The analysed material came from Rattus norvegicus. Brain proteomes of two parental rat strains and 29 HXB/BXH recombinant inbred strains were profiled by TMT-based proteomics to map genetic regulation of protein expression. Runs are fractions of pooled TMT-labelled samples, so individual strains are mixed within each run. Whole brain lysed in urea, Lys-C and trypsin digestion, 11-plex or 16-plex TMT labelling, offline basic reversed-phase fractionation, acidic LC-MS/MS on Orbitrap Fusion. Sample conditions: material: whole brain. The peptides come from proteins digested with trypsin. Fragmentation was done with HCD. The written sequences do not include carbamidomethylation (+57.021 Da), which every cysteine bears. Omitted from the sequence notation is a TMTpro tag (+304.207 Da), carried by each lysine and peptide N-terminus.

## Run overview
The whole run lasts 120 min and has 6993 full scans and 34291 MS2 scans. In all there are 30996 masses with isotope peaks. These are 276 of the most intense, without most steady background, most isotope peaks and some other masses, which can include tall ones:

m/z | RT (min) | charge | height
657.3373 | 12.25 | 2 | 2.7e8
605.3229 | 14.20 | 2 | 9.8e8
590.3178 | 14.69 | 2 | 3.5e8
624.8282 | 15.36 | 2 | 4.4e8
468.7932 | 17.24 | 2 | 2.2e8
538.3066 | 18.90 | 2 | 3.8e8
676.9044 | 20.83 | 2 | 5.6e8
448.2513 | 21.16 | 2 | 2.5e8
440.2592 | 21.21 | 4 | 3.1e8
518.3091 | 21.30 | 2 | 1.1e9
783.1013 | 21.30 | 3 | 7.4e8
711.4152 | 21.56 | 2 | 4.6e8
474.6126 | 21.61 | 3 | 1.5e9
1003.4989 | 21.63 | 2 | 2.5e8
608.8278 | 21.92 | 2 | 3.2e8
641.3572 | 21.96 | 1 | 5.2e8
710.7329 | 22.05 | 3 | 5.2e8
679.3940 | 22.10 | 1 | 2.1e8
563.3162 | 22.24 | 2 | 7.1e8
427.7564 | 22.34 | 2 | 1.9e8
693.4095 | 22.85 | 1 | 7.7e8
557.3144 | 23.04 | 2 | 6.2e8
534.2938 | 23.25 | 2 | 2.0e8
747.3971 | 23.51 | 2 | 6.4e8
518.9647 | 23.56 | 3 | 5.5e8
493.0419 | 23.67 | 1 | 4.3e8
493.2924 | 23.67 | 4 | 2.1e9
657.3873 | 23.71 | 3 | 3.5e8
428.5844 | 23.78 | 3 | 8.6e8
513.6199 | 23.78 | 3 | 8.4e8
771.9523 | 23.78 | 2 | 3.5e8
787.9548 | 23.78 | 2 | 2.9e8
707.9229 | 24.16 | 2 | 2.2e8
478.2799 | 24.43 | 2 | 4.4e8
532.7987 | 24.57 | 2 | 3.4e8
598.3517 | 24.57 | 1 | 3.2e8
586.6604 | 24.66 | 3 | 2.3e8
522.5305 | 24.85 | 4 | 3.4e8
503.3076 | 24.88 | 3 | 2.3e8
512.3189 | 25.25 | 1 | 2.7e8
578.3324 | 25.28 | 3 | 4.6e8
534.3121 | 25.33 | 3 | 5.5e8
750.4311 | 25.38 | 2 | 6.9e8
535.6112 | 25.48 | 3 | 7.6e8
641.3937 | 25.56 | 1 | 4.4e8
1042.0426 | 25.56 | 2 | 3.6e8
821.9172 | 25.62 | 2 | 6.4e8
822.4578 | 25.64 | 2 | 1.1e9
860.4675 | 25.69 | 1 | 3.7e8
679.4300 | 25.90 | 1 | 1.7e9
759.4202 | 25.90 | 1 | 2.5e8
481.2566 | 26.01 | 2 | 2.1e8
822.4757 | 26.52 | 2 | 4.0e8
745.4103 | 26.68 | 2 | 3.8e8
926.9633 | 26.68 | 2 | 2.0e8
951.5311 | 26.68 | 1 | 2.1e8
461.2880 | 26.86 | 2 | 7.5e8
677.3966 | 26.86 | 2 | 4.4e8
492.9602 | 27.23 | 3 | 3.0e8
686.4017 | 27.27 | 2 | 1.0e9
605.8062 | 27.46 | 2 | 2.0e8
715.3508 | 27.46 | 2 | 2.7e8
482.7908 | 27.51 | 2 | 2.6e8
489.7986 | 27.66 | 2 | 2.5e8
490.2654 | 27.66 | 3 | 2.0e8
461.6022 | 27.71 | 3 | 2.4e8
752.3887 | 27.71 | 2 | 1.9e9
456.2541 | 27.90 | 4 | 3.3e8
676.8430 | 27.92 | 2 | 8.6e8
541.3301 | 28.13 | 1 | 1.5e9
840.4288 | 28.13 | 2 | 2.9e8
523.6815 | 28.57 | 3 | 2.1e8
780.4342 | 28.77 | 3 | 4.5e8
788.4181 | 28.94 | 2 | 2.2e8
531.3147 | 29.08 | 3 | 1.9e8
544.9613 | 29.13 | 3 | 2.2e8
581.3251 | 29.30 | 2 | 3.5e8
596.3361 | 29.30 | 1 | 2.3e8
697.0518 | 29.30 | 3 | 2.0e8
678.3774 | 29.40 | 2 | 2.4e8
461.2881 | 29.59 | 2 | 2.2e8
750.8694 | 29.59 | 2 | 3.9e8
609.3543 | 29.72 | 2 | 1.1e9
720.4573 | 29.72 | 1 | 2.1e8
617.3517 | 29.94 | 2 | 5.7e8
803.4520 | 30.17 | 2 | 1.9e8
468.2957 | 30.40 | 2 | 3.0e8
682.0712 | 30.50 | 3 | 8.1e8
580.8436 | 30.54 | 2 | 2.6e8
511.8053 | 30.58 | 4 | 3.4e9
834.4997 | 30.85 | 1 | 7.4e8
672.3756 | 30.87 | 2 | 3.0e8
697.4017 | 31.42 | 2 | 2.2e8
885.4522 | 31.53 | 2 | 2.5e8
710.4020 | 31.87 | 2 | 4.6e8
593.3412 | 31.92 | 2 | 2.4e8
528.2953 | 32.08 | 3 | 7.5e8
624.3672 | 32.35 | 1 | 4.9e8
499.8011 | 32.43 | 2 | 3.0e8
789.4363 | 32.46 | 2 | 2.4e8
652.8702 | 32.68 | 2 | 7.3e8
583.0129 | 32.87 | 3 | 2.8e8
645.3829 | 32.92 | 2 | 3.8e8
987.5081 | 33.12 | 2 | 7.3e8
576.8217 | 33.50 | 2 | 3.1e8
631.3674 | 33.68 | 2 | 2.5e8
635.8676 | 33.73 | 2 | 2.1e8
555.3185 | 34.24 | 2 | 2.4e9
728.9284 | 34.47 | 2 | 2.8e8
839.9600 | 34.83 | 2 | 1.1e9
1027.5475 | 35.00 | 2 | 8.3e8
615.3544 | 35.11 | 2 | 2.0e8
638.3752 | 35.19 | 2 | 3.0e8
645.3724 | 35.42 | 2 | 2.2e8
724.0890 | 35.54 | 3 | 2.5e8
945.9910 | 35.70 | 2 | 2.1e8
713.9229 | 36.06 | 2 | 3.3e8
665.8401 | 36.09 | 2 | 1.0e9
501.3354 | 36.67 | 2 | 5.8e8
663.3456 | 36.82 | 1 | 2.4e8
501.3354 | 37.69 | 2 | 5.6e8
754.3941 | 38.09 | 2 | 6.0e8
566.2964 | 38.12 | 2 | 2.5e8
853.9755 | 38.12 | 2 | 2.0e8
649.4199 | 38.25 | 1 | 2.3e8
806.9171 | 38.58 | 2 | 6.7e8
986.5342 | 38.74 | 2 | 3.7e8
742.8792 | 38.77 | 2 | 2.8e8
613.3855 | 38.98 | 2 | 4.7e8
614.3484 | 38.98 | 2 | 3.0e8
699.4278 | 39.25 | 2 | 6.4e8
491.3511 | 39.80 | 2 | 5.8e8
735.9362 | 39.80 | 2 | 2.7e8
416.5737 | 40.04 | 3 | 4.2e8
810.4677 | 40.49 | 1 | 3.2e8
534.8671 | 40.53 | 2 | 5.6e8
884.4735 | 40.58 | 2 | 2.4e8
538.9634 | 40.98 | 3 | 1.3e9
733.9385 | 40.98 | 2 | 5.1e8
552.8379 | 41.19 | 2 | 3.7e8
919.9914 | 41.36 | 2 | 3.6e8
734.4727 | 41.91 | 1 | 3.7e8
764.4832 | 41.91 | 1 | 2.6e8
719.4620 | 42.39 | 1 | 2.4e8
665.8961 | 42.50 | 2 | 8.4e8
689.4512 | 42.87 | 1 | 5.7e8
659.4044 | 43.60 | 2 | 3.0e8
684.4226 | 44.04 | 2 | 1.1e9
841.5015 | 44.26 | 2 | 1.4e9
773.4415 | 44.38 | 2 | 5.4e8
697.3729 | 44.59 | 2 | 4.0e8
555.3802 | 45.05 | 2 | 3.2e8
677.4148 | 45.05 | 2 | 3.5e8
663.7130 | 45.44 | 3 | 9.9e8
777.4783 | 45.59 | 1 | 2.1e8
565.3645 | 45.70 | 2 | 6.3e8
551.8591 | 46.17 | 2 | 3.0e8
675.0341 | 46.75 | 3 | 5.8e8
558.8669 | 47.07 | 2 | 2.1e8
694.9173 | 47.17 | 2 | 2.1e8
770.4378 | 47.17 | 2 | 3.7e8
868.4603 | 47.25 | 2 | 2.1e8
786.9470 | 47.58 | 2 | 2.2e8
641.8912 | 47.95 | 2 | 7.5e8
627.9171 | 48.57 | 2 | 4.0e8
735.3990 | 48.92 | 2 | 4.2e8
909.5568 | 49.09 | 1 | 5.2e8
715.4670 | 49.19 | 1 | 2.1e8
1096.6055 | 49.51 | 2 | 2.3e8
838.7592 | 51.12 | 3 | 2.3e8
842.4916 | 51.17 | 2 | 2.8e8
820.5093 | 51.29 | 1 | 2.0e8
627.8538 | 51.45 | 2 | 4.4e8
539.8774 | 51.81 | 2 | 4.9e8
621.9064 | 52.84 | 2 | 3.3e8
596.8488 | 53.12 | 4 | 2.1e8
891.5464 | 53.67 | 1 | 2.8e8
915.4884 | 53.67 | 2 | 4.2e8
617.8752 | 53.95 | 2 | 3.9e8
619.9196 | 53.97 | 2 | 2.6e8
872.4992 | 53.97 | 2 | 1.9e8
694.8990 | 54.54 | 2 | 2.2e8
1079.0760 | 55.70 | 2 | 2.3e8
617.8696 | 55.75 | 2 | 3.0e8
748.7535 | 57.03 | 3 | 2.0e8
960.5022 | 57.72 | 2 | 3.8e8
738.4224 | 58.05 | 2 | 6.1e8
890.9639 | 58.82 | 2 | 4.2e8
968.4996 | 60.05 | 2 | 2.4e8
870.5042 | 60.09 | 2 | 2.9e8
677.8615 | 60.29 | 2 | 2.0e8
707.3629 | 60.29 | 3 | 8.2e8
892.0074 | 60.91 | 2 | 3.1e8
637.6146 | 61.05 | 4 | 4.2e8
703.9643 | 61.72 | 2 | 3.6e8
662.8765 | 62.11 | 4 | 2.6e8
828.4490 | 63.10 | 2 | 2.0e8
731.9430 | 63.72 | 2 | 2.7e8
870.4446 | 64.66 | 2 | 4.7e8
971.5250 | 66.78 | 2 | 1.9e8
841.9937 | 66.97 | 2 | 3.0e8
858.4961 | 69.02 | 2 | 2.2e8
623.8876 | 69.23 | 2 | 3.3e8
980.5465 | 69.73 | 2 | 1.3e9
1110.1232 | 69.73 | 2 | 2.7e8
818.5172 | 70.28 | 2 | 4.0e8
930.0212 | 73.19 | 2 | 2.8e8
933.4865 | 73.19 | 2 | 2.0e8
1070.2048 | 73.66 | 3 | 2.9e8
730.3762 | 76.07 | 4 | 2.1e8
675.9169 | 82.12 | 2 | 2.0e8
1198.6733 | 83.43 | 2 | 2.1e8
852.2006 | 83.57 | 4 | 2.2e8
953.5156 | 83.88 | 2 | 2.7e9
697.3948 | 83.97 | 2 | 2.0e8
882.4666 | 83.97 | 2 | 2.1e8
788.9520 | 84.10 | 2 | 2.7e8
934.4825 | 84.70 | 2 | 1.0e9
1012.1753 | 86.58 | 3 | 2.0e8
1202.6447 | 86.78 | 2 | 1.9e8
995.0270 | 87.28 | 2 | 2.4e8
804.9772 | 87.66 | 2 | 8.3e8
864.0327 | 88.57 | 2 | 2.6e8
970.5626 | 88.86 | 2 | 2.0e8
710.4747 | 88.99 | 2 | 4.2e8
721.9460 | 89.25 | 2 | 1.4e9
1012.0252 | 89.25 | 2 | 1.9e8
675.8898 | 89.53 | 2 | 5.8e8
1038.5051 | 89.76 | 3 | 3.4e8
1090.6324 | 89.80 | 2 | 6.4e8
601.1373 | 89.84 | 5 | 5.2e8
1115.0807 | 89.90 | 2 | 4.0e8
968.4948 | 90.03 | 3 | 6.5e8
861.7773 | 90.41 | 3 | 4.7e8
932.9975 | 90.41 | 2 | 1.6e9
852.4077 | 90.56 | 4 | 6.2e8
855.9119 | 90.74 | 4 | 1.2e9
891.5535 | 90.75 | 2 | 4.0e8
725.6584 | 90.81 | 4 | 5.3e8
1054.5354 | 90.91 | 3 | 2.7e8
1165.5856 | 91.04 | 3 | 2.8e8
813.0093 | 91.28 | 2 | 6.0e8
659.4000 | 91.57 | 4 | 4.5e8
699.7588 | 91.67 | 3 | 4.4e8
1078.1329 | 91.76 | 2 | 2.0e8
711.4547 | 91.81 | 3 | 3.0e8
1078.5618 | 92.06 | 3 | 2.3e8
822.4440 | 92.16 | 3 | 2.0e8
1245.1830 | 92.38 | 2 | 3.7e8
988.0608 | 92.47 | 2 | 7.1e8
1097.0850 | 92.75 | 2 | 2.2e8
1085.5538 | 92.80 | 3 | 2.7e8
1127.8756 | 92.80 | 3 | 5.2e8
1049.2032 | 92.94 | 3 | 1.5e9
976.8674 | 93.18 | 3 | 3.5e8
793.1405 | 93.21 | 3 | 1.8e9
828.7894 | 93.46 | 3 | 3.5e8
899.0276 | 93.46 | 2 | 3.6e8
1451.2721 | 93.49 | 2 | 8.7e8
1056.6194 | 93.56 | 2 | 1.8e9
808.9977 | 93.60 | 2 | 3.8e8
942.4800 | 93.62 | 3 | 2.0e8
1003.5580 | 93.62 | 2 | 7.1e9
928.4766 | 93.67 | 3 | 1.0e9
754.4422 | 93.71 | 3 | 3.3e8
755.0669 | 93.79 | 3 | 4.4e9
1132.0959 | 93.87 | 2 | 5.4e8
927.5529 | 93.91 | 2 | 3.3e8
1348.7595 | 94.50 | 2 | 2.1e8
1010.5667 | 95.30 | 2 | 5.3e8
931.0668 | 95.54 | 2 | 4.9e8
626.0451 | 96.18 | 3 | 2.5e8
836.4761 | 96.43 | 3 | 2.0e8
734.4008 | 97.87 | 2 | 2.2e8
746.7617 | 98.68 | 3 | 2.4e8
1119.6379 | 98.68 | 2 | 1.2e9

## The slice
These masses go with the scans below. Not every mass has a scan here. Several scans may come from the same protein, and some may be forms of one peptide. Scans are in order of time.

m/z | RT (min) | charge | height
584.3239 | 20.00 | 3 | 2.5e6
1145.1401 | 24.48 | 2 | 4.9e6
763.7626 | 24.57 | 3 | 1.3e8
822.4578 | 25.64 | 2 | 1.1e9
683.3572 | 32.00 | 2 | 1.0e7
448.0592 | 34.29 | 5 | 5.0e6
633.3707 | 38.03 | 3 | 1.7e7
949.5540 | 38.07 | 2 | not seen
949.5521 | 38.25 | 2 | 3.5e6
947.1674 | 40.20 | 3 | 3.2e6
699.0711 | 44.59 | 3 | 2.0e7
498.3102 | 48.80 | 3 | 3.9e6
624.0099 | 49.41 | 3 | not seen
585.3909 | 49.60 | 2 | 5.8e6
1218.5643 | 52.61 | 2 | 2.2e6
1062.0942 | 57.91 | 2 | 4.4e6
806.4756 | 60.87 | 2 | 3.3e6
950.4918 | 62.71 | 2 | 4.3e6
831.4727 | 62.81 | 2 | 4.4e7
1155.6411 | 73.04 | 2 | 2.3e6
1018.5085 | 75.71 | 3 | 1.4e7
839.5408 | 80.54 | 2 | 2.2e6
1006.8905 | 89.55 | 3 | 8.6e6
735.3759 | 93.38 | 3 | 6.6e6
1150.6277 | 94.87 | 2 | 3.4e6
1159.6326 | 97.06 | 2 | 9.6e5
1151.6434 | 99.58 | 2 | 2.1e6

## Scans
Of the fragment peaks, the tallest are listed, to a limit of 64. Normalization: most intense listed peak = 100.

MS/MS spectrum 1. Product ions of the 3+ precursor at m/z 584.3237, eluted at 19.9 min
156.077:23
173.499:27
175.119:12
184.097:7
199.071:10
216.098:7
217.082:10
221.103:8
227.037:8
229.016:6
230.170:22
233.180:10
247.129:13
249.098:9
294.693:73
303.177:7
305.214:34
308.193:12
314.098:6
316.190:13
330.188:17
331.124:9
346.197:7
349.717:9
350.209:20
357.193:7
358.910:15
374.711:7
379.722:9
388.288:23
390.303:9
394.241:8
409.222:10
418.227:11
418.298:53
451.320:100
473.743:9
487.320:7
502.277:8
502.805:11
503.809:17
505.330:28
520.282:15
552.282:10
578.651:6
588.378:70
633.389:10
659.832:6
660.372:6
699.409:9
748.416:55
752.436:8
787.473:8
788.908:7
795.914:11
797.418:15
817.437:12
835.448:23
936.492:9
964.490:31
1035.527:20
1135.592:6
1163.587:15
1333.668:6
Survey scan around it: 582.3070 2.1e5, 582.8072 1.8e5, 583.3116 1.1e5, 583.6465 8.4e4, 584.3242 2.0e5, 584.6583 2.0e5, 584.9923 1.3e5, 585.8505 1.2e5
Possible peptides:
1) LSQDSEAQHK - 99%
Source protein: Early endosome antigen 1 (Eea1, A0A8I6AIN6)
Peak assignments: 451.320 y1, 294.693 y2^2+, 588.378 y2, 748.416 b4, 418.298 b1, 305.214 intact tag, 964.490 b6, 505.330 b2, 835.448 b5, 350.209 y3-NH3^2+, 1035.527 b7, 1163.587 b8, 817.437 b5-H2O, 633.389 b3, 199.071 internal-SE-H2O, 217.082 internal-SE, 699.409 y3-NH3, 390.303 a1, 936.492 a6, 331.124 internal-SQD, 394.241 y4^2+, 787.473 y4, 502.277 y6^2+, 487.320 b2-H2O, 216.098 internal-SQ, 1135.592 a8, 1333.668 y9, 578.651 prec-NH3^3+

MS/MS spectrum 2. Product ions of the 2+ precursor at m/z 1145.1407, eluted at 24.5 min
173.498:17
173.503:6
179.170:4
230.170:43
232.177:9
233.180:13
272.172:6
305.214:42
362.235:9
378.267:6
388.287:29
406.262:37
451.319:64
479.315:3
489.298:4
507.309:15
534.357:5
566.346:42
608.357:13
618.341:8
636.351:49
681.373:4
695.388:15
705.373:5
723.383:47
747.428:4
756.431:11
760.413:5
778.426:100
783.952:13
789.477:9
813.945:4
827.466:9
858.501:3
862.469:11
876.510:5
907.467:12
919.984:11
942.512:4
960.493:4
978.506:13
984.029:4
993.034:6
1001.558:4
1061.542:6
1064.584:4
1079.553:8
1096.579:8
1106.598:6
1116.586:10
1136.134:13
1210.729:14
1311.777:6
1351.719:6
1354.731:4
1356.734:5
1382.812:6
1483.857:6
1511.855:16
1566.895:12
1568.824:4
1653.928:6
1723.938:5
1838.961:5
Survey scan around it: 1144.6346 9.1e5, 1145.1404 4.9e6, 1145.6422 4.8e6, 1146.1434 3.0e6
Possible peptides:
1) TTESPSATKPDDK - 99%
Source protein: Microtubule-associated protein 6 (Map6, Q63560)
Peak assignments: 778.426 y4, 451.319 y1, 636.351 b3, 723.383 b4, 305.214 intact tag, 566.346 y2, 406.262 b1, 1511.855 b9, 695.388 a4, 507.309 b2, 1210.729 y5, 1136.134 prec-H2O^2+, 978.506 b7, 608.357 a3, 783.952 y9^2+, 1566.895 y9, 907.467 b6, 756.431 b9^2+, 919.984 b12^2+, 862.469 b11^2+, 789.477 internal-PSATK, 827.466 y10^2+, 1079.553 b8, 618.341 b3-H2O, 378.267 a1, 1483.857 a9, 1382.812 y7, 1061.542 b8-H2O, 1653.928 y10, 1311.777 y6, 705.373 b4-H2O, 760.413 y4-H2O, 1838.961 b12, 1723.938 b11, 534.357 internal-TK, 681.373 y3, 960.493 b7-H2O, 747.428 b9-H2O^2+, 942.512 y12^2+, 489.298 b2-H2O, 479.315 a2

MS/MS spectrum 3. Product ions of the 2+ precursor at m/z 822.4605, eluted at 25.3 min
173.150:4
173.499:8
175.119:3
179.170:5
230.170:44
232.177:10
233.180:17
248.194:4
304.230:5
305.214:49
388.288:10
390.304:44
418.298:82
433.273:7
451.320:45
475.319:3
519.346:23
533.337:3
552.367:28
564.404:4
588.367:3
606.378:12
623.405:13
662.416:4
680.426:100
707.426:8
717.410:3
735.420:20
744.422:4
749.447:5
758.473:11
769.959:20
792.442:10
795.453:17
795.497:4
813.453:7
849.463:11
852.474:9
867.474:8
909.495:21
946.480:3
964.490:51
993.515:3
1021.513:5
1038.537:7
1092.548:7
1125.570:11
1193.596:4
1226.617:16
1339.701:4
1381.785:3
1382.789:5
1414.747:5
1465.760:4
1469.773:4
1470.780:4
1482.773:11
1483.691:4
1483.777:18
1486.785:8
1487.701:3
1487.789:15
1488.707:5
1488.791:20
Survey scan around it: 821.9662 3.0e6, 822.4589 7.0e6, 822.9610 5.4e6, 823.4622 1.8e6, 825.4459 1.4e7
Possible peptides:
1) ITSEGGDGATK - 99%
Source protein: Neurofilament medium polypeptide (Nefm, P12839)
Peak assignments: 680.426 y4, 418.298 b1, 964.490 b7, 305.214 intact tag, 451.320 y1, 390.304 a1, 552.367 y2, 519.346 b2, 909.495 y7, 735.420 b4, 795.453 y5, 1226.617 y10, 623.405 y3, 606.378 b3, 849.463 b6, 1125.570 y9, 792.442 b5, 852.474 y6, 707.426 a4, 1092.548 b9, 1038.537 y8, 813.453 prec-H2O^2+, 1021.513 b8, 662.416 y4-H2O, 1193.596 b10, 588.367 b3-H2O, 946.480 b7-H2O, 717.410 b4-H2O, 993.515 a8

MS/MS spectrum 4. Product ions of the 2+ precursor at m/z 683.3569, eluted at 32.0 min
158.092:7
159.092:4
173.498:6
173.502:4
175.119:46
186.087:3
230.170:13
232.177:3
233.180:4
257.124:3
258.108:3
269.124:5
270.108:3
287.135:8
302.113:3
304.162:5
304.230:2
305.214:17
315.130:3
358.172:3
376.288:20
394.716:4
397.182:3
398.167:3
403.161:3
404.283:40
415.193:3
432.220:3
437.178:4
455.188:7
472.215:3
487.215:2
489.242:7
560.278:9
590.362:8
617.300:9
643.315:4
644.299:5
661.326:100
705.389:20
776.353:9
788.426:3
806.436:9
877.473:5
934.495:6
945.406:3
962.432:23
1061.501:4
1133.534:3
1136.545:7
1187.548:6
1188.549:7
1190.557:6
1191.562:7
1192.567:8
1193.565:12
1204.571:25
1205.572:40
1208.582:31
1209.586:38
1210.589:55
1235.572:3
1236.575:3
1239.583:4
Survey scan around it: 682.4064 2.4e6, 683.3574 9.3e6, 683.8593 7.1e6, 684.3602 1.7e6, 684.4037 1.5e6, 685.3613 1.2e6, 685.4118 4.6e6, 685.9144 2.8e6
Possible peptides:
1) VWDTAGQER - 99%
Source protein: Ras-related protein Rab-19 (Rab19, Q5M7U5) (or a close relative)
Peak assignments: 661.326 y6, 175.119 y1, 404.283 b1, 962.432 y8, 705.389 b3, 376.288 a1, 305.214 intact tag, 560.278 y5, 776.353 y7, 806.436 b4, 590.362 b2, 287.135 y2-NH3, 489.242 y4, 158.092 y1-NH3, 934.495 b6, 304.162 y2, 877.473 b5, 644.299 y6-NH3, 643.315 y6-H2O, 159.092 W immonium, 186.087 internal-GQ, 358.172 internal-TAGQ, 415.193 y3-NH3, 945.406 y8-NH3, 432.220 y3, 472.215 y4-NH3, 403.161 internal-WDT, 788.426 b4-H2O, 258.108 internal-QE, 257.124 internal-AGQ, 302.113 internal-WD, 315.130 internal-GQE

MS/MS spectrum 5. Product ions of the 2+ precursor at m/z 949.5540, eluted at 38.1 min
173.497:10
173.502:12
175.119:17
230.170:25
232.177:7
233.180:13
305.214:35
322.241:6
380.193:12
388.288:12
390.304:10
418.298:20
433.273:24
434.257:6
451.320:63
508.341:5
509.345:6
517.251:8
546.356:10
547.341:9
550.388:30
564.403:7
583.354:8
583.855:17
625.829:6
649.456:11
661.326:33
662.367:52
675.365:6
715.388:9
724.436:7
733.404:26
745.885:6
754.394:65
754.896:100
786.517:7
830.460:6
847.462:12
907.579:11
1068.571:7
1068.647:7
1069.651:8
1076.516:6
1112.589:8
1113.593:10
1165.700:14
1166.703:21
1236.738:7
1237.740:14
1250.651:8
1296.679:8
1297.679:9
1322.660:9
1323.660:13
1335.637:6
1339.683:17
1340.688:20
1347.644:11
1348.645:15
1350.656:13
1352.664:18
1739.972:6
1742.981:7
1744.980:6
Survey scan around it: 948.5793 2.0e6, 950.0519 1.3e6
Possible peptides:
1) LEDAPPANHVVK - 99%
Source protein: Nitric oxide synthase 1 (Nos1, P29476)
Peak assignments: 451.320 y1, 662.367 b3, 305.214 intact tag, 550.388 y2, 733.404 b4, 418.298 b1, 1165.700 y8, 380.193 internal-PPAN, 649.456 y3, 1113.593 b8 M+1, 390.304 a1, 547.341 b2, 715.388 b4-H2O, 1069.651 y7 M+1, 517.251 internal-PPANH, 583.354 y8^2+, 1112.589 b8, 786.517 y4, 1068.647 y7, 1236.738 y9, 830.460 b5

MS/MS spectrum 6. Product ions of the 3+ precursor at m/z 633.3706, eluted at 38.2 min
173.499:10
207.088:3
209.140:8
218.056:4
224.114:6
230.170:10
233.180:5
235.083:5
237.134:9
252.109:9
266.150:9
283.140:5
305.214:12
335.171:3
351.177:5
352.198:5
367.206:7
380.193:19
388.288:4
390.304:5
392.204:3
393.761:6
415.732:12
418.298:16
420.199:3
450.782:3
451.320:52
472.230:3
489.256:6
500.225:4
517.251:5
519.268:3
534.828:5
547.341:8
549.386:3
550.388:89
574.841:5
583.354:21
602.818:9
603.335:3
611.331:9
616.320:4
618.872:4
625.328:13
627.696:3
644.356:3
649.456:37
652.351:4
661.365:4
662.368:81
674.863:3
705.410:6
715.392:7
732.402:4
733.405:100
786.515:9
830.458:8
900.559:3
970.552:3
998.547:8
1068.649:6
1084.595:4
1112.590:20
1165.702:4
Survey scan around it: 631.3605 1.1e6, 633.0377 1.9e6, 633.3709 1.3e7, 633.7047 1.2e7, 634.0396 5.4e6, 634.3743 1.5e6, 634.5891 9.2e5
The same neutral mass as scan 5, at another charge and at about the same time. Shared peaks include scan 5's b8, y1, y2, y3, y4, y7, y8 and y8^2+.
Possible peptides:
1) LEDAPPANHVVK - 99%
Source protein: Nitric oxide synthase 1 (Nos1, P29476)
Peak assignments: 733.405 b4, 550.388 y2, 662.368 b3, 451.320 y1, 649.456 y3, 583.354 y8^2+, 1112.590 b8, 380.193 internal-PPAN, 418.298 b1, 625.328 b9^2+, 305.214 intact tag, 252.109 internal-NH, 237.134 internal-HV, 266.150 internal-APP, 786.515 y4, 547.341 b2, 209.140 internal-HV-CO, 998.547 b7, 830.458 b5, 715.392 b4-H2O, 705.410 a4, 224.114 internal-NH-CO, 1068.649 y7, 393.761 y4^2+, 517.251 internal-PPANH, 534.828 y7^2+, 351.177 internal-NHV, 390.304 a1, 574.841 y8-NH3^2+, 283.140 internal-PAN, 1165.702 y8, 616.320 b9-H2O^2+, 618.872 y9^2+, 1084.595 a8, 900.559 y5, 627.696 prec-NH3^3+, 644.356 b3-H2O, 450.782 y5^2+, 674.863 b10^2+, 519.268 internal-PANHV, 420.199 internal-PANH, 970.552 a7

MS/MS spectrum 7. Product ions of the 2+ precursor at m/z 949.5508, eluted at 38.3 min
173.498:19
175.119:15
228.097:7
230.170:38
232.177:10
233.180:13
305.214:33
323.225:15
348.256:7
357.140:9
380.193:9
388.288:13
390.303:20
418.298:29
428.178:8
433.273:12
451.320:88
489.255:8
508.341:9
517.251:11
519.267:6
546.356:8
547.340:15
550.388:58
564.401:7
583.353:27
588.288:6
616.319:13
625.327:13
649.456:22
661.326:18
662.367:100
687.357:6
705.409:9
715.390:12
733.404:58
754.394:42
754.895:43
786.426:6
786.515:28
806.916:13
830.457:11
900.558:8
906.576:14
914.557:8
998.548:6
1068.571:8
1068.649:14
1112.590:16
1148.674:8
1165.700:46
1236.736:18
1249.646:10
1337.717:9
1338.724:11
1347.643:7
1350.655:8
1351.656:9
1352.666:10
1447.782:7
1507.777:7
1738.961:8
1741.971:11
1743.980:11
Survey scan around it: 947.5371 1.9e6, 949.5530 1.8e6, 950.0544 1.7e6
Same neutral mass as scan 6, at another charge and at about the same time. The peaks in common include scan 6's y1, y2, y3, y4, y5, y7, y8 and y8^2+.
Possible peptides:
1) LEDAPPANHVVK - 99%
Source protein: Nitric oxide synthase 1 (Nos1, P29476)
Peak assignments: 662.367 b3, 451.320 y1, 733.404 b4, 550.388 y2, 1165.700 y8, 305.214 intact tag, 418.298 b1, 786.515 y4, 583.353 y8^2+, 649.456 y3, 390.303 a1, 1236.736 y9, 1112.590 b8, 547.340 b2, 1068.649 y7, 625.327 b9^2+, 616.319 b9-H2O^2+, 715.390 b4-H2O, 830.457 b5, 517.251 internal-PPANH, 1249.646 b9, 380.193 internal-PPAN, 705.409 a4, 900.558 y5, 1148.674 y8-NH3, 1447.782 b11, 998.548 b7, 519.267 internal-PANHV

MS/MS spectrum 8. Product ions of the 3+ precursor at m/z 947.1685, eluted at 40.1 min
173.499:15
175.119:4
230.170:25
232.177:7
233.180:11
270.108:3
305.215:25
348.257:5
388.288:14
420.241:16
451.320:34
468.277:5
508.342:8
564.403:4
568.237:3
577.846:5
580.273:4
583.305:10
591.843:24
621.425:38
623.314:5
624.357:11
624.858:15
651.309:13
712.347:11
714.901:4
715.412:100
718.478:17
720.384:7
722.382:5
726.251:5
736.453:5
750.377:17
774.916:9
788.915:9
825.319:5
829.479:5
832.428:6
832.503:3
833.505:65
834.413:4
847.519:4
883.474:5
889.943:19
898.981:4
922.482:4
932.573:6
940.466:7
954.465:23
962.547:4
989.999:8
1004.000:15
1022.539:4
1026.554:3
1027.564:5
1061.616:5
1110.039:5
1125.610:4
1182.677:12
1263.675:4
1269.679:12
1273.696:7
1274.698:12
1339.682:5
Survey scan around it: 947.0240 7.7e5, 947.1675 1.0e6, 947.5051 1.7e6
Possible peptides:
1) DCAVKPCHSDEVPDGIK - 99%
Source protein: ERO1-like protein alpha (Ero1a, Q8R4A1)
Peak assignments: 833.505 y5, 621.425 y3, 451.320 y1, 305.215 intact tag, 591.843 b5^2+, 954.465 b11^2+, 889.943 b10^2+, 750.377 b4, 420.241 b1, 1004.000 b12^2+, 651.309 b3, 1182.677 b5, 788.915 b8^2+, 720.384 b7^2+, 932.573 y6, 832.428 b9^2+, 722.382 a4, 1110.039 b14^2+, 726.251 internal-PCHSDE, 736.453 y4, 623.314 a3, 1061.616 y7, 564.403 y2, 1263.675 y9, 580.273 b2, 270.108 internal-PDG

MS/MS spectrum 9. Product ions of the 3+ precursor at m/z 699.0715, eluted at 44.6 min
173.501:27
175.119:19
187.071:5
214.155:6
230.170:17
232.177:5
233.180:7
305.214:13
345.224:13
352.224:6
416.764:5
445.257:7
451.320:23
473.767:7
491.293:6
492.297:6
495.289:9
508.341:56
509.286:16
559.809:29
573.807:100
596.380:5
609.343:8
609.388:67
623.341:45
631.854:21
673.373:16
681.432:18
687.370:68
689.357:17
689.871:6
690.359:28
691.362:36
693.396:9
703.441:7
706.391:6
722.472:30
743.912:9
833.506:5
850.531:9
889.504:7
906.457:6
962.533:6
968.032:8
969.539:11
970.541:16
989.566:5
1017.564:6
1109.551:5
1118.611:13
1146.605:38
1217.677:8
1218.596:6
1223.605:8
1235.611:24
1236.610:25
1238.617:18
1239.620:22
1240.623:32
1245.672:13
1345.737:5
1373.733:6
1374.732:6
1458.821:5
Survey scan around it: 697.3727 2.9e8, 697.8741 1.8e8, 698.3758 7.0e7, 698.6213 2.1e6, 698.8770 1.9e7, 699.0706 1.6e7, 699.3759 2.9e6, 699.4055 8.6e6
Possible peptides:
1) RLEGEGAEVQLTGK - 99%
Source protein: Serine dehydratase-like (Sdsl, A0A6N3IN21)
Peak assignments: 573.807 b8^2+, 687.370 b10^2+, 609.388 y3, 508.341 y2, 623.341 b9^2+, 1146.605 b8, 722.472 y4, 451.320 y1, 509.286 b7^2+, 305.214 intact tag, 1118.611 a8, 1245.672 b9, 850.531 y5, 693.396 prec-NH3^3+, 743.912 b11^2+, 1217.677 a9, 889.504 b5, 473.767 b6^2+, 445.257 b5^2+, 703.441 b3, 1017.564 b7, 352.224 b3^2+, 1374.732 b10 M+1, 1373.733 b10, 989.566 a7, 1345.737 a10, 416.764 y5-H2O^2+, 833.506 y5-NH3, 187.071 internal-EG

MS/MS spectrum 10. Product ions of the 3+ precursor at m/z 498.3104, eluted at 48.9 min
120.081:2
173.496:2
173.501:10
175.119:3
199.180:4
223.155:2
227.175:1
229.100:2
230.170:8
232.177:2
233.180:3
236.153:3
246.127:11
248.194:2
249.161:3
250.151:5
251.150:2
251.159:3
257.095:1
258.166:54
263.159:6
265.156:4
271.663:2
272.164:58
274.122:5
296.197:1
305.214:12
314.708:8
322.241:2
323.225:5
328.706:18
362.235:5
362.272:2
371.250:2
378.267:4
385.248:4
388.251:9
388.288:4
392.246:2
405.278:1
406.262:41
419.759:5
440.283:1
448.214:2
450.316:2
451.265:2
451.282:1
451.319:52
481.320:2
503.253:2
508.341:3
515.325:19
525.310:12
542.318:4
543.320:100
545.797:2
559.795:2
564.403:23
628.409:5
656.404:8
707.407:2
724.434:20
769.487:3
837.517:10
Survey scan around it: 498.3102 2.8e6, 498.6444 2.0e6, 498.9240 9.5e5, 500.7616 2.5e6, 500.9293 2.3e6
Possible peptides:
1) THILCIK - 85%
2) THLLCLK - 10%
I/L variants: identical fragment masses.
Source protein: Pyruvate carboxylase, mitochondrial (Pc, P52873)
Peak assignments for the first candidate: 543.320 b2, 272.164 b2^2+, 451.319 y1, 406.262 b1, 564.403 y2, 724.434 y3, 515.325 a2, 328.706 b3^2+, 525.310 b2-H2O, 305.214 intact tag, 246.127 internal-LC-CO, 837.517 y4, 656.404 b3, 263.159 b2-H2O^2+, 628.409 a3, 274.122 internal-LC, 385.248 b4^2+, 378.267 a1, 199.180 internal-IL-CO, 769.487 b4, 251.150 internal-HI, 223.155 internal-HI-CO, 707.407 y3-NH3, 227.175 internal-IL

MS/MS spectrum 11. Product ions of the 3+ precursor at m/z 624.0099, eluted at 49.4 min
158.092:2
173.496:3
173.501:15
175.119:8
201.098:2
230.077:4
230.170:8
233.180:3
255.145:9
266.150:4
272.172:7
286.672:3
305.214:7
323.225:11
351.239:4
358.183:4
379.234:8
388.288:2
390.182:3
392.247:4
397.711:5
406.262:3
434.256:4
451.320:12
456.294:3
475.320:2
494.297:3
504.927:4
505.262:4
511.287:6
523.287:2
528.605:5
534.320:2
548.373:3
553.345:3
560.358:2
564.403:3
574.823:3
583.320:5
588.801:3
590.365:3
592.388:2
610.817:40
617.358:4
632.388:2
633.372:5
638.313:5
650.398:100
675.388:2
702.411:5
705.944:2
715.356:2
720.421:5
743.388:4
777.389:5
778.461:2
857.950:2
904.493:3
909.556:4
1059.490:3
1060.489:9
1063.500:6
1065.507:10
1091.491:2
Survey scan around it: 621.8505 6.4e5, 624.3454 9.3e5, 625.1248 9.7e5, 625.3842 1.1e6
Possible peptides:
1) SMDRPLTDPPALPR - 99%
Source protein: A-kinase anchor protein 1, mitochondrial (Akap1, A6HHY7)
Peak assignments: 650.398 y6, 610.817 b8^2+, 255.145 y2-NH3, 175.119 y1, 379.234 internal-PPAL, 272.172 y2, 305.214 intact tag, 633.372 y6-NH3, 777.389 b4-NH3, 638.313 b3, 397.711 b4^2+, 743.388 b11^2+, 266.150 internal-PPA, 392.247 b1, 553.345 y5, 456.294 y4, 523.287 b2, 158.092 y1-NH3

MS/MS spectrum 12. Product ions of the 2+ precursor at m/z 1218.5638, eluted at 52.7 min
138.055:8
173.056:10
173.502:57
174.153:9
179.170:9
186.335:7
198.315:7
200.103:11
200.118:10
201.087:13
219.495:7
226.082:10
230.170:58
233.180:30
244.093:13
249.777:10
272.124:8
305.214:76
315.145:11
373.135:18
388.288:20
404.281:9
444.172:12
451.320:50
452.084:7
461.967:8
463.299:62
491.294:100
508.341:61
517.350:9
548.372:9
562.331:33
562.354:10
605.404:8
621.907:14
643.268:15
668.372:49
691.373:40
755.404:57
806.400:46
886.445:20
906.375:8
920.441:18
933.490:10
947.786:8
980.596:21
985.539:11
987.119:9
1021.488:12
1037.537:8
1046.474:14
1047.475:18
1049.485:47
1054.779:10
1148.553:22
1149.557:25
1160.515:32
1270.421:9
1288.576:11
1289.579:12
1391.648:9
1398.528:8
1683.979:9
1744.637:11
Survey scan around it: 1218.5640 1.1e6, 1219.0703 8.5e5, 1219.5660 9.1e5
Possible peptides:
1) WAEDNEVQNCMSCGK - 99%
Source protein: Early endosome antigen 1 (Eea1, A0A8I6AIN6)
Peak assignments: 491.294 b1, 305.214 intact tag, 463.299 a1, 508.341 y2, 755.404 y4, 451.320 y1, 668.372 y3, 1049.485 b6, 806.400 b4, 691.373 b3, 562.331 b2, 1160.515 y7, 1149.557 b7 M+1, 1148.553 b7, 886.445 y5, 920.441 b5, 1047.475 y6 M+1, 1046.474 y6, 244.093 internal-NE, 201.087 internal-AE, 1021.488 a6, 1289.579 y8 M+1, 1288.576 y8, 226.082 internal-NE-H2O

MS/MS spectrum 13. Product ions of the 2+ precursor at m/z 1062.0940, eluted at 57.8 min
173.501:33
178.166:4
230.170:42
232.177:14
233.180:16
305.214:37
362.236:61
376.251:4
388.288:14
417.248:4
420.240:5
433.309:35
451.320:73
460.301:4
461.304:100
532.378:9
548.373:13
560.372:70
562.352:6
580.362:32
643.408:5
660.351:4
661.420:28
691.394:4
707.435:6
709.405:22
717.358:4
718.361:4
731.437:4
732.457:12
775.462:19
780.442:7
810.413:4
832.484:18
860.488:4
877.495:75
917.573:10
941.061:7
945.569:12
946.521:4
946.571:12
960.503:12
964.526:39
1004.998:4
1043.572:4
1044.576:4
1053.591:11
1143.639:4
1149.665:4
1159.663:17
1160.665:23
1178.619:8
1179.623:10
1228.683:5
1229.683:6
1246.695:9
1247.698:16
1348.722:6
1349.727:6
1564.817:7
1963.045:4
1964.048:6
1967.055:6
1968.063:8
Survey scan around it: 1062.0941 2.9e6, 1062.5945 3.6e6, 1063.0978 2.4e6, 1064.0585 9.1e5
Possible peptides:
1) GVVTNGLDVSPAEEK - 99%
Source protein: Neurofilament medium polypeptide (Nefm, P12839)
Peak assignments: 461.304 b2, 877.495 y5, 451.320 y1, 560.372 b3, 362.236 b1, 964.526 y6, 305.214 intact tag, 433.309 a2, 580.362 y2, 661.420 b4, 1160.665 b9 M+1, 709.405 y3, 775.462 b5, 832.484 b6, 1159.663 b9, 946.571 b7 M+1, 945.569 b7, 1053.591 prec-NH3^2+, 917.573 a7, 1179.623 y8 M+1, 532.378 a3, 1246.695 b10, 1178.619 y8, 780.442 y4, 562.352 y2-H2O, 1229.683 b10-H2O M+1, 1349.727 y10 M+1, 1348.722 y10, 1228.683 b10-H2O, 643.408 b4-H2O, 1044.576 b8-NH3 M+1, 691.394 y3-H2O, 1043.572 b8-NH3, 946.521 y6-H2O

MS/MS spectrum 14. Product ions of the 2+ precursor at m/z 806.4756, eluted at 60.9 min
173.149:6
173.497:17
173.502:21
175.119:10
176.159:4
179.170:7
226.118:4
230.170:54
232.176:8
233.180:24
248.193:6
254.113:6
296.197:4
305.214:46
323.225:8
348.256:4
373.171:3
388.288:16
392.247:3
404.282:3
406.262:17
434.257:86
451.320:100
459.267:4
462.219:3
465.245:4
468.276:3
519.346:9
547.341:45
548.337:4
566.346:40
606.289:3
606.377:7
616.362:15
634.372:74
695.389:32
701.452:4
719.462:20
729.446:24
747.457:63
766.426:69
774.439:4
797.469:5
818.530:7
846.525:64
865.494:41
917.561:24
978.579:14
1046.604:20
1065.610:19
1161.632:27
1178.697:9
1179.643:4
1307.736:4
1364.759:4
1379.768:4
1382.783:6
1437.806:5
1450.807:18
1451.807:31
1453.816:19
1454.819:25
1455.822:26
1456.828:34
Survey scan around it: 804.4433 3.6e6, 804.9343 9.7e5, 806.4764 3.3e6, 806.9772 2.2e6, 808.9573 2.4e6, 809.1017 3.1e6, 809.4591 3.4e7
Possible peptides:
1) ELSIVAEDK - 99%
Source protein: Zinc finger RNA binding protein 2 (Zfr2, A0A8I5Y1D0)
Peak assignments: 451.320 y1, 434.257 b1, 634.372 b3, 766.426 y4, 846.525 b5, 747.457 b4, 305.214 intact tag, 547.341 b2, 865.494 y5, 566.346 y2, 695.389 y3, 1161.632 b8, 917.561 b6, 729.446 b4-H2O, 719.462 a4, 1046.604 b7, 1065.610 y7, 406.262 a1, 616.362 b3-H2O, 978.579 y6, 519.346 a2, 1178.697 y8, 606.377 a3, 818.530 a5, 797.469 prec-H2O^2+, 548.337 y2-H2O

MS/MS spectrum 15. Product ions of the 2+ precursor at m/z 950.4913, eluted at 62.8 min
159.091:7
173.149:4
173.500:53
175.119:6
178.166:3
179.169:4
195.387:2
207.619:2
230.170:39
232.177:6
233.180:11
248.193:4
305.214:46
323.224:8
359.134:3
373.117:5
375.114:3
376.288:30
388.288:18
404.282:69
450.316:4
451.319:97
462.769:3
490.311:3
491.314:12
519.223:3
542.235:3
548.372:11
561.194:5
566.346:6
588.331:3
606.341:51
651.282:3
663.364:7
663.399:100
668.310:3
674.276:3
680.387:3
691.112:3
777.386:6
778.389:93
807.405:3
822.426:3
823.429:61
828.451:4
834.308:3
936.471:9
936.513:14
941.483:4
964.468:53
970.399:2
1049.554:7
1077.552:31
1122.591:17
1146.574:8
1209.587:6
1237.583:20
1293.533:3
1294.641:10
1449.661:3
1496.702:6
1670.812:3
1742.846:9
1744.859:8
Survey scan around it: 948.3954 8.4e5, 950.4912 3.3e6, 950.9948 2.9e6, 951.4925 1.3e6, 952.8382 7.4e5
Possible peptides:
1) VSDGDWICPDK - 99%
Source protein: Zinc finger Ran-binding domain-containing protein 2 (Zranb2, O35986)
Peak assignments: 663.399 y3, 451.319 y1, 778.389 b5, 404.282 b1, 823.429 y4, 964.468 b6, 606.341 b3, 305.214 intact tag, 1077.552 b7, 376.288 a1, 1237.583 b8, 1122.591 y6, 936.513 y5, 491.314 b2, 1294.641 y8, 936.471 a6, 159.091 W immonium, 663.364 b4, 1049.554 a7, 1209.587 a8, 566.346 y2, 1496.702 y10, 373.117 internal-CPD, 941.483 prec-H2O^2+, 1449.661 b10, 359.134 internal-GDW, 375.114 internal-SDGD, 588.331 b3-H2O

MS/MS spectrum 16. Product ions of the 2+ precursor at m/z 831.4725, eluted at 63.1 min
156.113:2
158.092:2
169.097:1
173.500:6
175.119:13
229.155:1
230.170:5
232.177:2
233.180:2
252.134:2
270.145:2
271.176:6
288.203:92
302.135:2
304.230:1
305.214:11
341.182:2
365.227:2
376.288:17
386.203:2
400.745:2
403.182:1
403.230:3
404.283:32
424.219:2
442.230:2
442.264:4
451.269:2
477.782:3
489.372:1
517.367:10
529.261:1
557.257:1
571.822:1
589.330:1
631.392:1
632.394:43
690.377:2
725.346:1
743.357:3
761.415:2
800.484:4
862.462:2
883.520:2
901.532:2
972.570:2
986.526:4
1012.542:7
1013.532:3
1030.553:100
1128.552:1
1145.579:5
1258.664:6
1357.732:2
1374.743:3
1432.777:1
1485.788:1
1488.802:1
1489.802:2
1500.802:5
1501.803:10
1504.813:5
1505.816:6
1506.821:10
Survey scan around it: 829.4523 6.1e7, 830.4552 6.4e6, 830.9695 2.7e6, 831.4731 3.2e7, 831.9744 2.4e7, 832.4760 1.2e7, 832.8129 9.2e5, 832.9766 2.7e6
Possible peptides:
1) VIDPATATSVDLR - 99%
Source protein: T-complex protein 1 subunit delta (Cct4, Q7TPB1)
Peak assignments: 1030.553 y10, 288.203 y2, 632.394 b3, 404.283 b1, 376.288 a1, 175.119 y1, 305.214 intact tag, 517.367 b2, 1012.542 y10-H2O, 1258.664 y12, 271.176 y2-NH3, 1145.579 y11, 800.484 b5, 1374.743 b11, 1013.532 y10-NH3, 403.230 y3, 158.092 y1-NH3, 761.415 y7, 690.377 y6, 252.134 internal-PAT-H2O, 442.230 internal-PATAT, 901.532 b6, 386.203 y3-NH3, 341.182 internal-PATA, 883.520 b6-H2O, 972.570 b7, 862.462 y8, 270.145 internal-PAT, 302.135 internal-SVD, 529.261 internal-PATATS, 489.372 a2, 1128.552 y11-NH3, 403.182 internal-TSVD, 589.330 y5, 169.097 internal-PA

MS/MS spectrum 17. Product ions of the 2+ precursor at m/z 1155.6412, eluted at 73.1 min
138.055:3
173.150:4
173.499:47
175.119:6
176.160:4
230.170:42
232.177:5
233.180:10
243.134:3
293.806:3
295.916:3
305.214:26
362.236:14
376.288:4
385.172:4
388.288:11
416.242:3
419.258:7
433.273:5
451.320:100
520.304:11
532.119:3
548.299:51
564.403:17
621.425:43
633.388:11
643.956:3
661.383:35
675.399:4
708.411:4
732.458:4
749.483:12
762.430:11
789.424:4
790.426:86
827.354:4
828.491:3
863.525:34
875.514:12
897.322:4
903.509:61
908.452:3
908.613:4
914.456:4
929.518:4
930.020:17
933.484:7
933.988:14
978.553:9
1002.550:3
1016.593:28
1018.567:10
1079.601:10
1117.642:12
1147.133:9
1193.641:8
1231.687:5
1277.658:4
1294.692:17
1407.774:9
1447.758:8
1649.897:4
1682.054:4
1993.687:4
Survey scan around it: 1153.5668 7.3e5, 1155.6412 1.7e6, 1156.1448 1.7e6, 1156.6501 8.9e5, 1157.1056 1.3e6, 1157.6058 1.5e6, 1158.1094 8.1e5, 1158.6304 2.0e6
Possible peptides:
1) GGEIEILTNTDNQGIK - 99%
Source protein: IQ motif containing GTPase activating protein 2 (Iqgap2, A0A8I6AM38)
Peak assignments: 451.320 y1, 790.426 b5, 903.509 b6, 548.299 b3, 621.425 y3, 661.383 b4, 863.525 y5, 1016.593 b7, 305.214 intact tag, 1294.692 y9, 564.403 y2, 362.236 b1, 1117.642 b8, 749.483 y4, 875.514 a6, 520.304 a3, 762.430 a5, 633.388 a4, 1079.601 y7, 978.553 y6, 1407.774 y10, 1147.133 prec-NH3^2+, 1193.641 y8, 1447.758 b11, 419.258 b2, 1231.687 b9, 732.458 y4-NH3, 1277.658 y9-NH3, 1649.897 y12, 243.134 internal-EI

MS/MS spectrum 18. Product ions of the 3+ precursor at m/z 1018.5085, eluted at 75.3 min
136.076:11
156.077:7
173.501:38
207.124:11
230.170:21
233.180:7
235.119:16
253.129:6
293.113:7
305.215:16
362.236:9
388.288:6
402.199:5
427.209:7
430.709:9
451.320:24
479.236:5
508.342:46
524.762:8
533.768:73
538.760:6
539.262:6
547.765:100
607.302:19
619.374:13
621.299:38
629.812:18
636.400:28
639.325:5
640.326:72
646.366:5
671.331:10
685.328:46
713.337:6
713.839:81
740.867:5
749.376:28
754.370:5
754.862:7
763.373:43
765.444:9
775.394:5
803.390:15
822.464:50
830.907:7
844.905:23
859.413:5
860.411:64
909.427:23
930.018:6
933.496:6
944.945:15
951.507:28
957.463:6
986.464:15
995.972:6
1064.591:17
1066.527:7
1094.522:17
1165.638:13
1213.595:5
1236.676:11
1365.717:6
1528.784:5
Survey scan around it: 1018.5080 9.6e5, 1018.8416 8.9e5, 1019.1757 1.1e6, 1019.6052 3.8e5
Possible peptides:
1) GYDYGPHFQGVYEATLEGEQGK - 99%
Source protein: Fatty acid synthase (Fasn, P12785)
Peak assignments: 547.765 b7^2+, 713.839 b10^2+, 640.326 b3, 860.411 b5, 822.464 y5, 508.342 y2, 685.328 b9^2+, 763.373 b11^2+, 621.299 b8^2+, 636.400 y3, 951.507 y6, 451.320 y1, 909.427 b13^2+, 844.905 b12^2+, 1094.522 b7, 1064.591 y7, 235.119 internal-PH, 305.215 intact tag, 803.390 b4, 944.945 b14^2+, 986.464 b15-H2O^2+, 619.374 y3-NH3, 1165.638 y8, 207.124 internal-PH-CO, 136.076 Y immonium, 1236.676 y9, 362.236 b1, 765.444 y4, 293.113 internal-YE, 1066.527 a7, 754.862 b11-NH3^2+, 539.262 b7-H2O^2+ M+1, 957.463 b6, 538.760 b7-H2O^2+, 1365.717 y10, 933.496 y6-H2O, 1528.784 y11, 775.394 a4, 754.370 b11-H2O^2+

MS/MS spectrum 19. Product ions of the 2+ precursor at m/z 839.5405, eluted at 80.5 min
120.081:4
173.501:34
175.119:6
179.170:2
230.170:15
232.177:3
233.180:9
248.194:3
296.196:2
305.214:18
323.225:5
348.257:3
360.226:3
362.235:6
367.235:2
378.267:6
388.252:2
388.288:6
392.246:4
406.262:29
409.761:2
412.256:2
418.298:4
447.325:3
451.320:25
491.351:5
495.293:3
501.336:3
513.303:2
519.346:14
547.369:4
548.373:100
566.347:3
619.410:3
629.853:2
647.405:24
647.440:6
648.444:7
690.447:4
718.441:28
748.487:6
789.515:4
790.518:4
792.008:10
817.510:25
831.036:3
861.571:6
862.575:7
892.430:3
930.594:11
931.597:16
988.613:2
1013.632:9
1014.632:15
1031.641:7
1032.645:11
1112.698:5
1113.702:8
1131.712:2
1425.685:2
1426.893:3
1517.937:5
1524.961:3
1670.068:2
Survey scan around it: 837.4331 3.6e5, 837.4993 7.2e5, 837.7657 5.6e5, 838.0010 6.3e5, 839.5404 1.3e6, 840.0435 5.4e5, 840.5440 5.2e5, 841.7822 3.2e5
Possible peptides:
1) TIQAVLTVPK - 99%
Source protein: Alpha-2 antiplasmin (Serpinf1, Q68G45)
Peak assignments: 548.373 y2, 406.262 b1, 718.441 b4, 817.510 b5, 451.320 y1, 647.405 b3, 305.214 intact tag, 519.346 b2, 930.594 b6, 1013.632 b7-H2O, 1031.641 b7, 748.487 y4, 647.440 y3, 861.571 y5, 378.267 a1, 1112.698 b8-H2O, 491.351 a2, 690.447 a4, 789.515 a5, 619.410 a3, 501.336 b2-H2O, 412.256 internal-IQAV

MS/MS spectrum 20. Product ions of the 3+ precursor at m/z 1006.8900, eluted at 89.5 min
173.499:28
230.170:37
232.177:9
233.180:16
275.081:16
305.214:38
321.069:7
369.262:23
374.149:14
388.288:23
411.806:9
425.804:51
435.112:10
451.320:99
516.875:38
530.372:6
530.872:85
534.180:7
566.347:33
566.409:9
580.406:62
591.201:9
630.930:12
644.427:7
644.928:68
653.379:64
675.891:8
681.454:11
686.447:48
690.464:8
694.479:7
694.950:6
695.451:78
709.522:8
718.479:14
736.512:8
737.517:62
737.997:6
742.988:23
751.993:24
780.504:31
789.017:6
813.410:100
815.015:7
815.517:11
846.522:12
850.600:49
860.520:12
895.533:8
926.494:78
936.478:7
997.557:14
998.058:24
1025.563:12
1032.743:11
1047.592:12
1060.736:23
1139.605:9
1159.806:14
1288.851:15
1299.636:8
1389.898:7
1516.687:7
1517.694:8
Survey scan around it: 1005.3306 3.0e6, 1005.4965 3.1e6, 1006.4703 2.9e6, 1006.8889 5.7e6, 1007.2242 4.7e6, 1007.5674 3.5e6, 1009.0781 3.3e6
Possible peptides:
1) KLPIVETLGCCNVICSDK - 99%
Source protein: Calcium-transporting ATPase type 2C member 1 (Atp2c1, Q64566) (or a close relative)
Peak assignments: 813.410 y4, 451.320 y1, 530.872 b4^2+, 695.451 b7^2+, 926.494 y5, 644.928 b6^2+, 653.379 y3, 737.517 b1, 580.406 b5^2+, 425.804 b2^2+, 850.600 b2, 686.447 b7-H2O^2+, 305.214 intact tag, 566.347 y2, 780.504 b9^2+, 751.993 b8^2+, 998.058 b12^2+ M+1, 742.988 b8-H2O^2+, 369.262 b1^2+, 1060.736 b4, 275.081 internal-CN, 1288.851 b6, 374.149 internal-CNV, 997.557 b12^2+, 1159.806 b5, 860.520 b10^2+, 1025.563 y6, 1032.743 a4, 435.112 internal-CCN, 1139.605 y7, 709.522 a1, 1299.636 y8, 1517.694 y10 M+1, 534.180 internal-CCNV, 1516.687 y10, 321.069 internal-CC, 1389.898 b7

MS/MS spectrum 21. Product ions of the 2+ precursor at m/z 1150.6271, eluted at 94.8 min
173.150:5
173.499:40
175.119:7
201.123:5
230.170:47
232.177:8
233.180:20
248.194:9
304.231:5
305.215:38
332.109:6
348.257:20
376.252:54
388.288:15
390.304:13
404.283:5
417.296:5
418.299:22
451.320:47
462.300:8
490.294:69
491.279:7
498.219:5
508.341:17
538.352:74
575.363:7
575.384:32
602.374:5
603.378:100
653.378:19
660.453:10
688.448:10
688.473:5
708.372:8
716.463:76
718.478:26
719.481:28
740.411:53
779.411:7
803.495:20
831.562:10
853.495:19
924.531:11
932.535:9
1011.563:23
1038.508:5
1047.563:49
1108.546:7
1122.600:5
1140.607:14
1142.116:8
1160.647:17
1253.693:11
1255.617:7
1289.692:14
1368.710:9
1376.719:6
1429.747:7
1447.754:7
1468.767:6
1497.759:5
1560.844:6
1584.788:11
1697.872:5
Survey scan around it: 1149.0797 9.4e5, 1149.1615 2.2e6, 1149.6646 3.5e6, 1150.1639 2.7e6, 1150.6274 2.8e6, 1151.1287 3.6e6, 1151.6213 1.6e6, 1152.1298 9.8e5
Possible peptides:
1) ANLISEDIESAISDSK - 99%
Source protein: Epidermal growth factor receptor kinase substrate 8 (Eps8, F1M3L7)
Peak assignments: 603.378 b3, 716.463 b4, 538.352 y2, 490.294 b2, 376.252 b1, 740.411 y4, 1047.563 b7, 451.320 y1, 305.215 intact tag, 575.384 a3, 1011.563 y7, 348.257 a1, 803.495 b5, 653.378 y3, 853.495 y5, 1160.647 b8, 1289.692 b9, 1140.607 y8, 924.531 y6, 1584.788 y12, 1253.693 y9, 932.535 b6, 1368.710 y10, 462.300 a2, 1142.116 prec-NH3^2+, 1429.747 b11-H2O, 1447.754 b11, 1376.719 b10, 1560.844 b12, 332.109 internal-SED, 201.123 internal-IS, 1697.872 y13, 1122.600 y8-H2O, 1497.759 y11

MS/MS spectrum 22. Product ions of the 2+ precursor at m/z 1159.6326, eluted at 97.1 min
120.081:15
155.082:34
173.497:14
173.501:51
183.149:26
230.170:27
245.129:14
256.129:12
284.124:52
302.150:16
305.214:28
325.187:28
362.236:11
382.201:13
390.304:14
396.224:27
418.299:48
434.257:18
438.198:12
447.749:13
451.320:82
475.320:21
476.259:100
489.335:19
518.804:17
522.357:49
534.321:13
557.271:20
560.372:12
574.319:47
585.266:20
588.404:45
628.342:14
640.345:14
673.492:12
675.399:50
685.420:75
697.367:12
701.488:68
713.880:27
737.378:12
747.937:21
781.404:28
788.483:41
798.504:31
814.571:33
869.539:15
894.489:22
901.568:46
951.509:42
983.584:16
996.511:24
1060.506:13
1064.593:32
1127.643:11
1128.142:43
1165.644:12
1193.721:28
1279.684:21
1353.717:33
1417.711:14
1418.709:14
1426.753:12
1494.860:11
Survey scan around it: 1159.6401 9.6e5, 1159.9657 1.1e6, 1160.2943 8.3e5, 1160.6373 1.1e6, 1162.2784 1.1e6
Possible peptides:
1) LAADLLPFIPSM(+15.99)TPGEVAR - 90%
Source protein: FAST kinase domain-containing protein 4 (Tbrg4, Q5M9G9)
Peak assignments: 675.399 b4, 418.299 b1, 901.568 b6, 788.483 b5, 1353.717 y13-CH4SO, 305.214 intact tag, 996.511 y10-CH4SO, 489.335 b2, 120.081 F immonium, 1418.709 y13 M+1, 390.304 a1, 628.342 y6, 1417.711 y13, 1060.506 y10, 560.372 b3, 1127.643 prec-CH4SO^2+

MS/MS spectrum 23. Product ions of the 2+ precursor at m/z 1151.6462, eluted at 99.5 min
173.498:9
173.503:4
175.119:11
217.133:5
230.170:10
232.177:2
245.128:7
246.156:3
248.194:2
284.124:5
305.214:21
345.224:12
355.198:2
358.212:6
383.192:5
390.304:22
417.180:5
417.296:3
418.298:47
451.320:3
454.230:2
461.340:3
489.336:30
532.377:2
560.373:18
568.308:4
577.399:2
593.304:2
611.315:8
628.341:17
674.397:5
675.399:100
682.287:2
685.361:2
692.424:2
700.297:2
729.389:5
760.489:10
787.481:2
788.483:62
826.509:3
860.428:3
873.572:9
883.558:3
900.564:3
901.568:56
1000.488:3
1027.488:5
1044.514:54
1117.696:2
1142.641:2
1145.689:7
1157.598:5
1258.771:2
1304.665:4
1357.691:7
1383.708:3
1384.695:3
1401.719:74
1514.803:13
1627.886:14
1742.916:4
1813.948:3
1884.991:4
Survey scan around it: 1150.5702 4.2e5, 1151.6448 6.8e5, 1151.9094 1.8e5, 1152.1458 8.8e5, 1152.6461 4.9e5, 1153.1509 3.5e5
Compared with scan 22, the neutral mass is about 15.97 Da lighter. The peaks in common include scan 22's b1, b2, b3, b4, b5, b6 and y6. Moved by the same mass: that scan's y10 to 1044.514, y13 to 1401.719.
Possible peptides:
1) LAADLLPFIPSMTPGEVAR - 99%
Source protein: FAST kinase domain-containing protein 4 (Tbrg4, Q5M9G9)
Peak assignments: 675.399 b4, 1401.719 y13, 788.483 b5, 901.568 b6, 1044.514 y10, 418.298 b1, 489.336 b2, 390.304 a1, 305.214 intact tag, 560.373 b3, 628.341 y6, 1627.886 y15, 1514.803 y14, 345.224 y3, 175.119 y1, 760.489 a5, 873.572 a6, 611.315 y6-NH3, 1145.689 b8, 245.128 internal-PF, 358.212 internal-LPF, 284.124 internal-PGE, 1157.598 y11, 1027.488 y10-NH3, 729.389 y7, 217.133 internal-PF-CO, 383.192 internal-PGEV, 417.180 internal-PSMT, 1742.916 y16, 1304.665 y12, 1884.991 y18, 883.558 b6-H2O, 246.156 y2, 461.340 a2, 1813.948 y17, 1384.695 y13-NH3, 1383.708 y13-H2O, 860.428 y8, 454.230 internal-PGEVA, 532.377 a3, 1117.696 a8, 1258.771 b9, 1142.641 prec-H2O^2+

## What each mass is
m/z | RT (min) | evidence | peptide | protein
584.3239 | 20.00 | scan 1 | LSQDSEAQHK | Eea1
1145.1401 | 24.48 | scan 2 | TTESPSATKPDDK | Map6
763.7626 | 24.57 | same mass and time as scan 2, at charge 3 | TTESPSATKPDDK | Map6
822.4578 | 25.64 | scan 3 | ITSEGGDGATK | Nefm
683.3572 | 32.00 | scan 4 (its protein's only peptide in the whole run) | VWDTAGQER | Rab19 (or a close relative) (rests on one peptide)
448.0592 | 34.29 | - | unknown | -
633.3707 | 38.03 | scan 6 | LEDAPPANHVVK | Nos1
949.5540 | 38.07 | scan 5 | LEDAPPANHVVK | Nos1
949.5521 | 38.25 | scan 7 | LEDAPPANHVVK | Nos1
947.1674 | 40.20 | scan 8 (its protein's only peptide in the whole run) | DCAVKPCHSDEVPDGIK | Ero1a (rests on one peptide)
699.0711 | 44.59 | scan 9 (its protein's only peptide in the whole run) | RLEGEGAEVQLTGK | Sdsl (rests on one peptide)
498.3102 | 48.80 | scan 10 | THILCIK | Pc
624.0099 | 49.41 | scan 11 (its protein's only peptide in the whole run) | SMDRPLTDPPALPR | Akap1 (rests on one peptide)
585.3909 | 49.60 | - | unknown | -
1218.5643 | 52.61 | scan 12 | WAEDNEVQNCMSCGK | Eea1
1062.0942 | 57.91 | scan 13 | GVVTNGLDVSPAEEK | Nefm
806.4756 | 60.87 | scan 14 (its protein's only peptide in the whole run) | ELSIVAEDK | Zfr2 (rests on one peptide)
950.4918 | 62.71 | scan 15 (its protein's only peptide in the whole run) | VSDGDWICPDK | Zranb2 (rests on one peptide)
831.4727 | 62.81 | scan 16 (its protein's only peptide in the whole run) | VIDPATATSVDLR | Cct4 (rests on one peptide)
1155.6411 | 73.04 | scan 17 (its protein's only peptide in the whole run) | GGEIEILTNTDNQGIK | Iqgap2 (rests on one peptide)
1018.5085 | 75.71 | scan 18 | GYDYGPHFQGVYEATLEGEQGK | Fasn
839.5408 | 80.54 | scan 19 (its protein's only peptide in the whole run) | TIQAVLTVPK | Serpinf1 (rests on one peptide)
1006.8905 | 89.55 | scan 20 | KLPIVETLGCCNVICSDK | Atp2c1 (or a close relative)
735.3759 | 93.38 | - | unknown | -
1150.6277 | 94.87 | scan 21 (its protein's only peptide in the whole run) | ANLISEDIESAISDSK | Eps8 (rests on one peptide)
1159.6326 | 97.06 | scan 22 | LAADLLPFIPSM(+15.99)TPGEVAR | Tbrg4
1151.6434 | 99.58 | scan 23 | LAADLLPFIPSMTPGEVAR | Tbrg4

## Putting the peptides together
- Scans 1 and 12: 2 peptides of Early endosome antigen 1 (Eea1, A0A8I6AIN6). These scans cover residues 966-975 and 1496-1510 of its 1558 residues.
- Scans 3 and 13: 2 peptides of Neurofilament medium polypeptide (Nefm, P12839). These scans cover residues 758-772 and 791-801 of its 846 residues.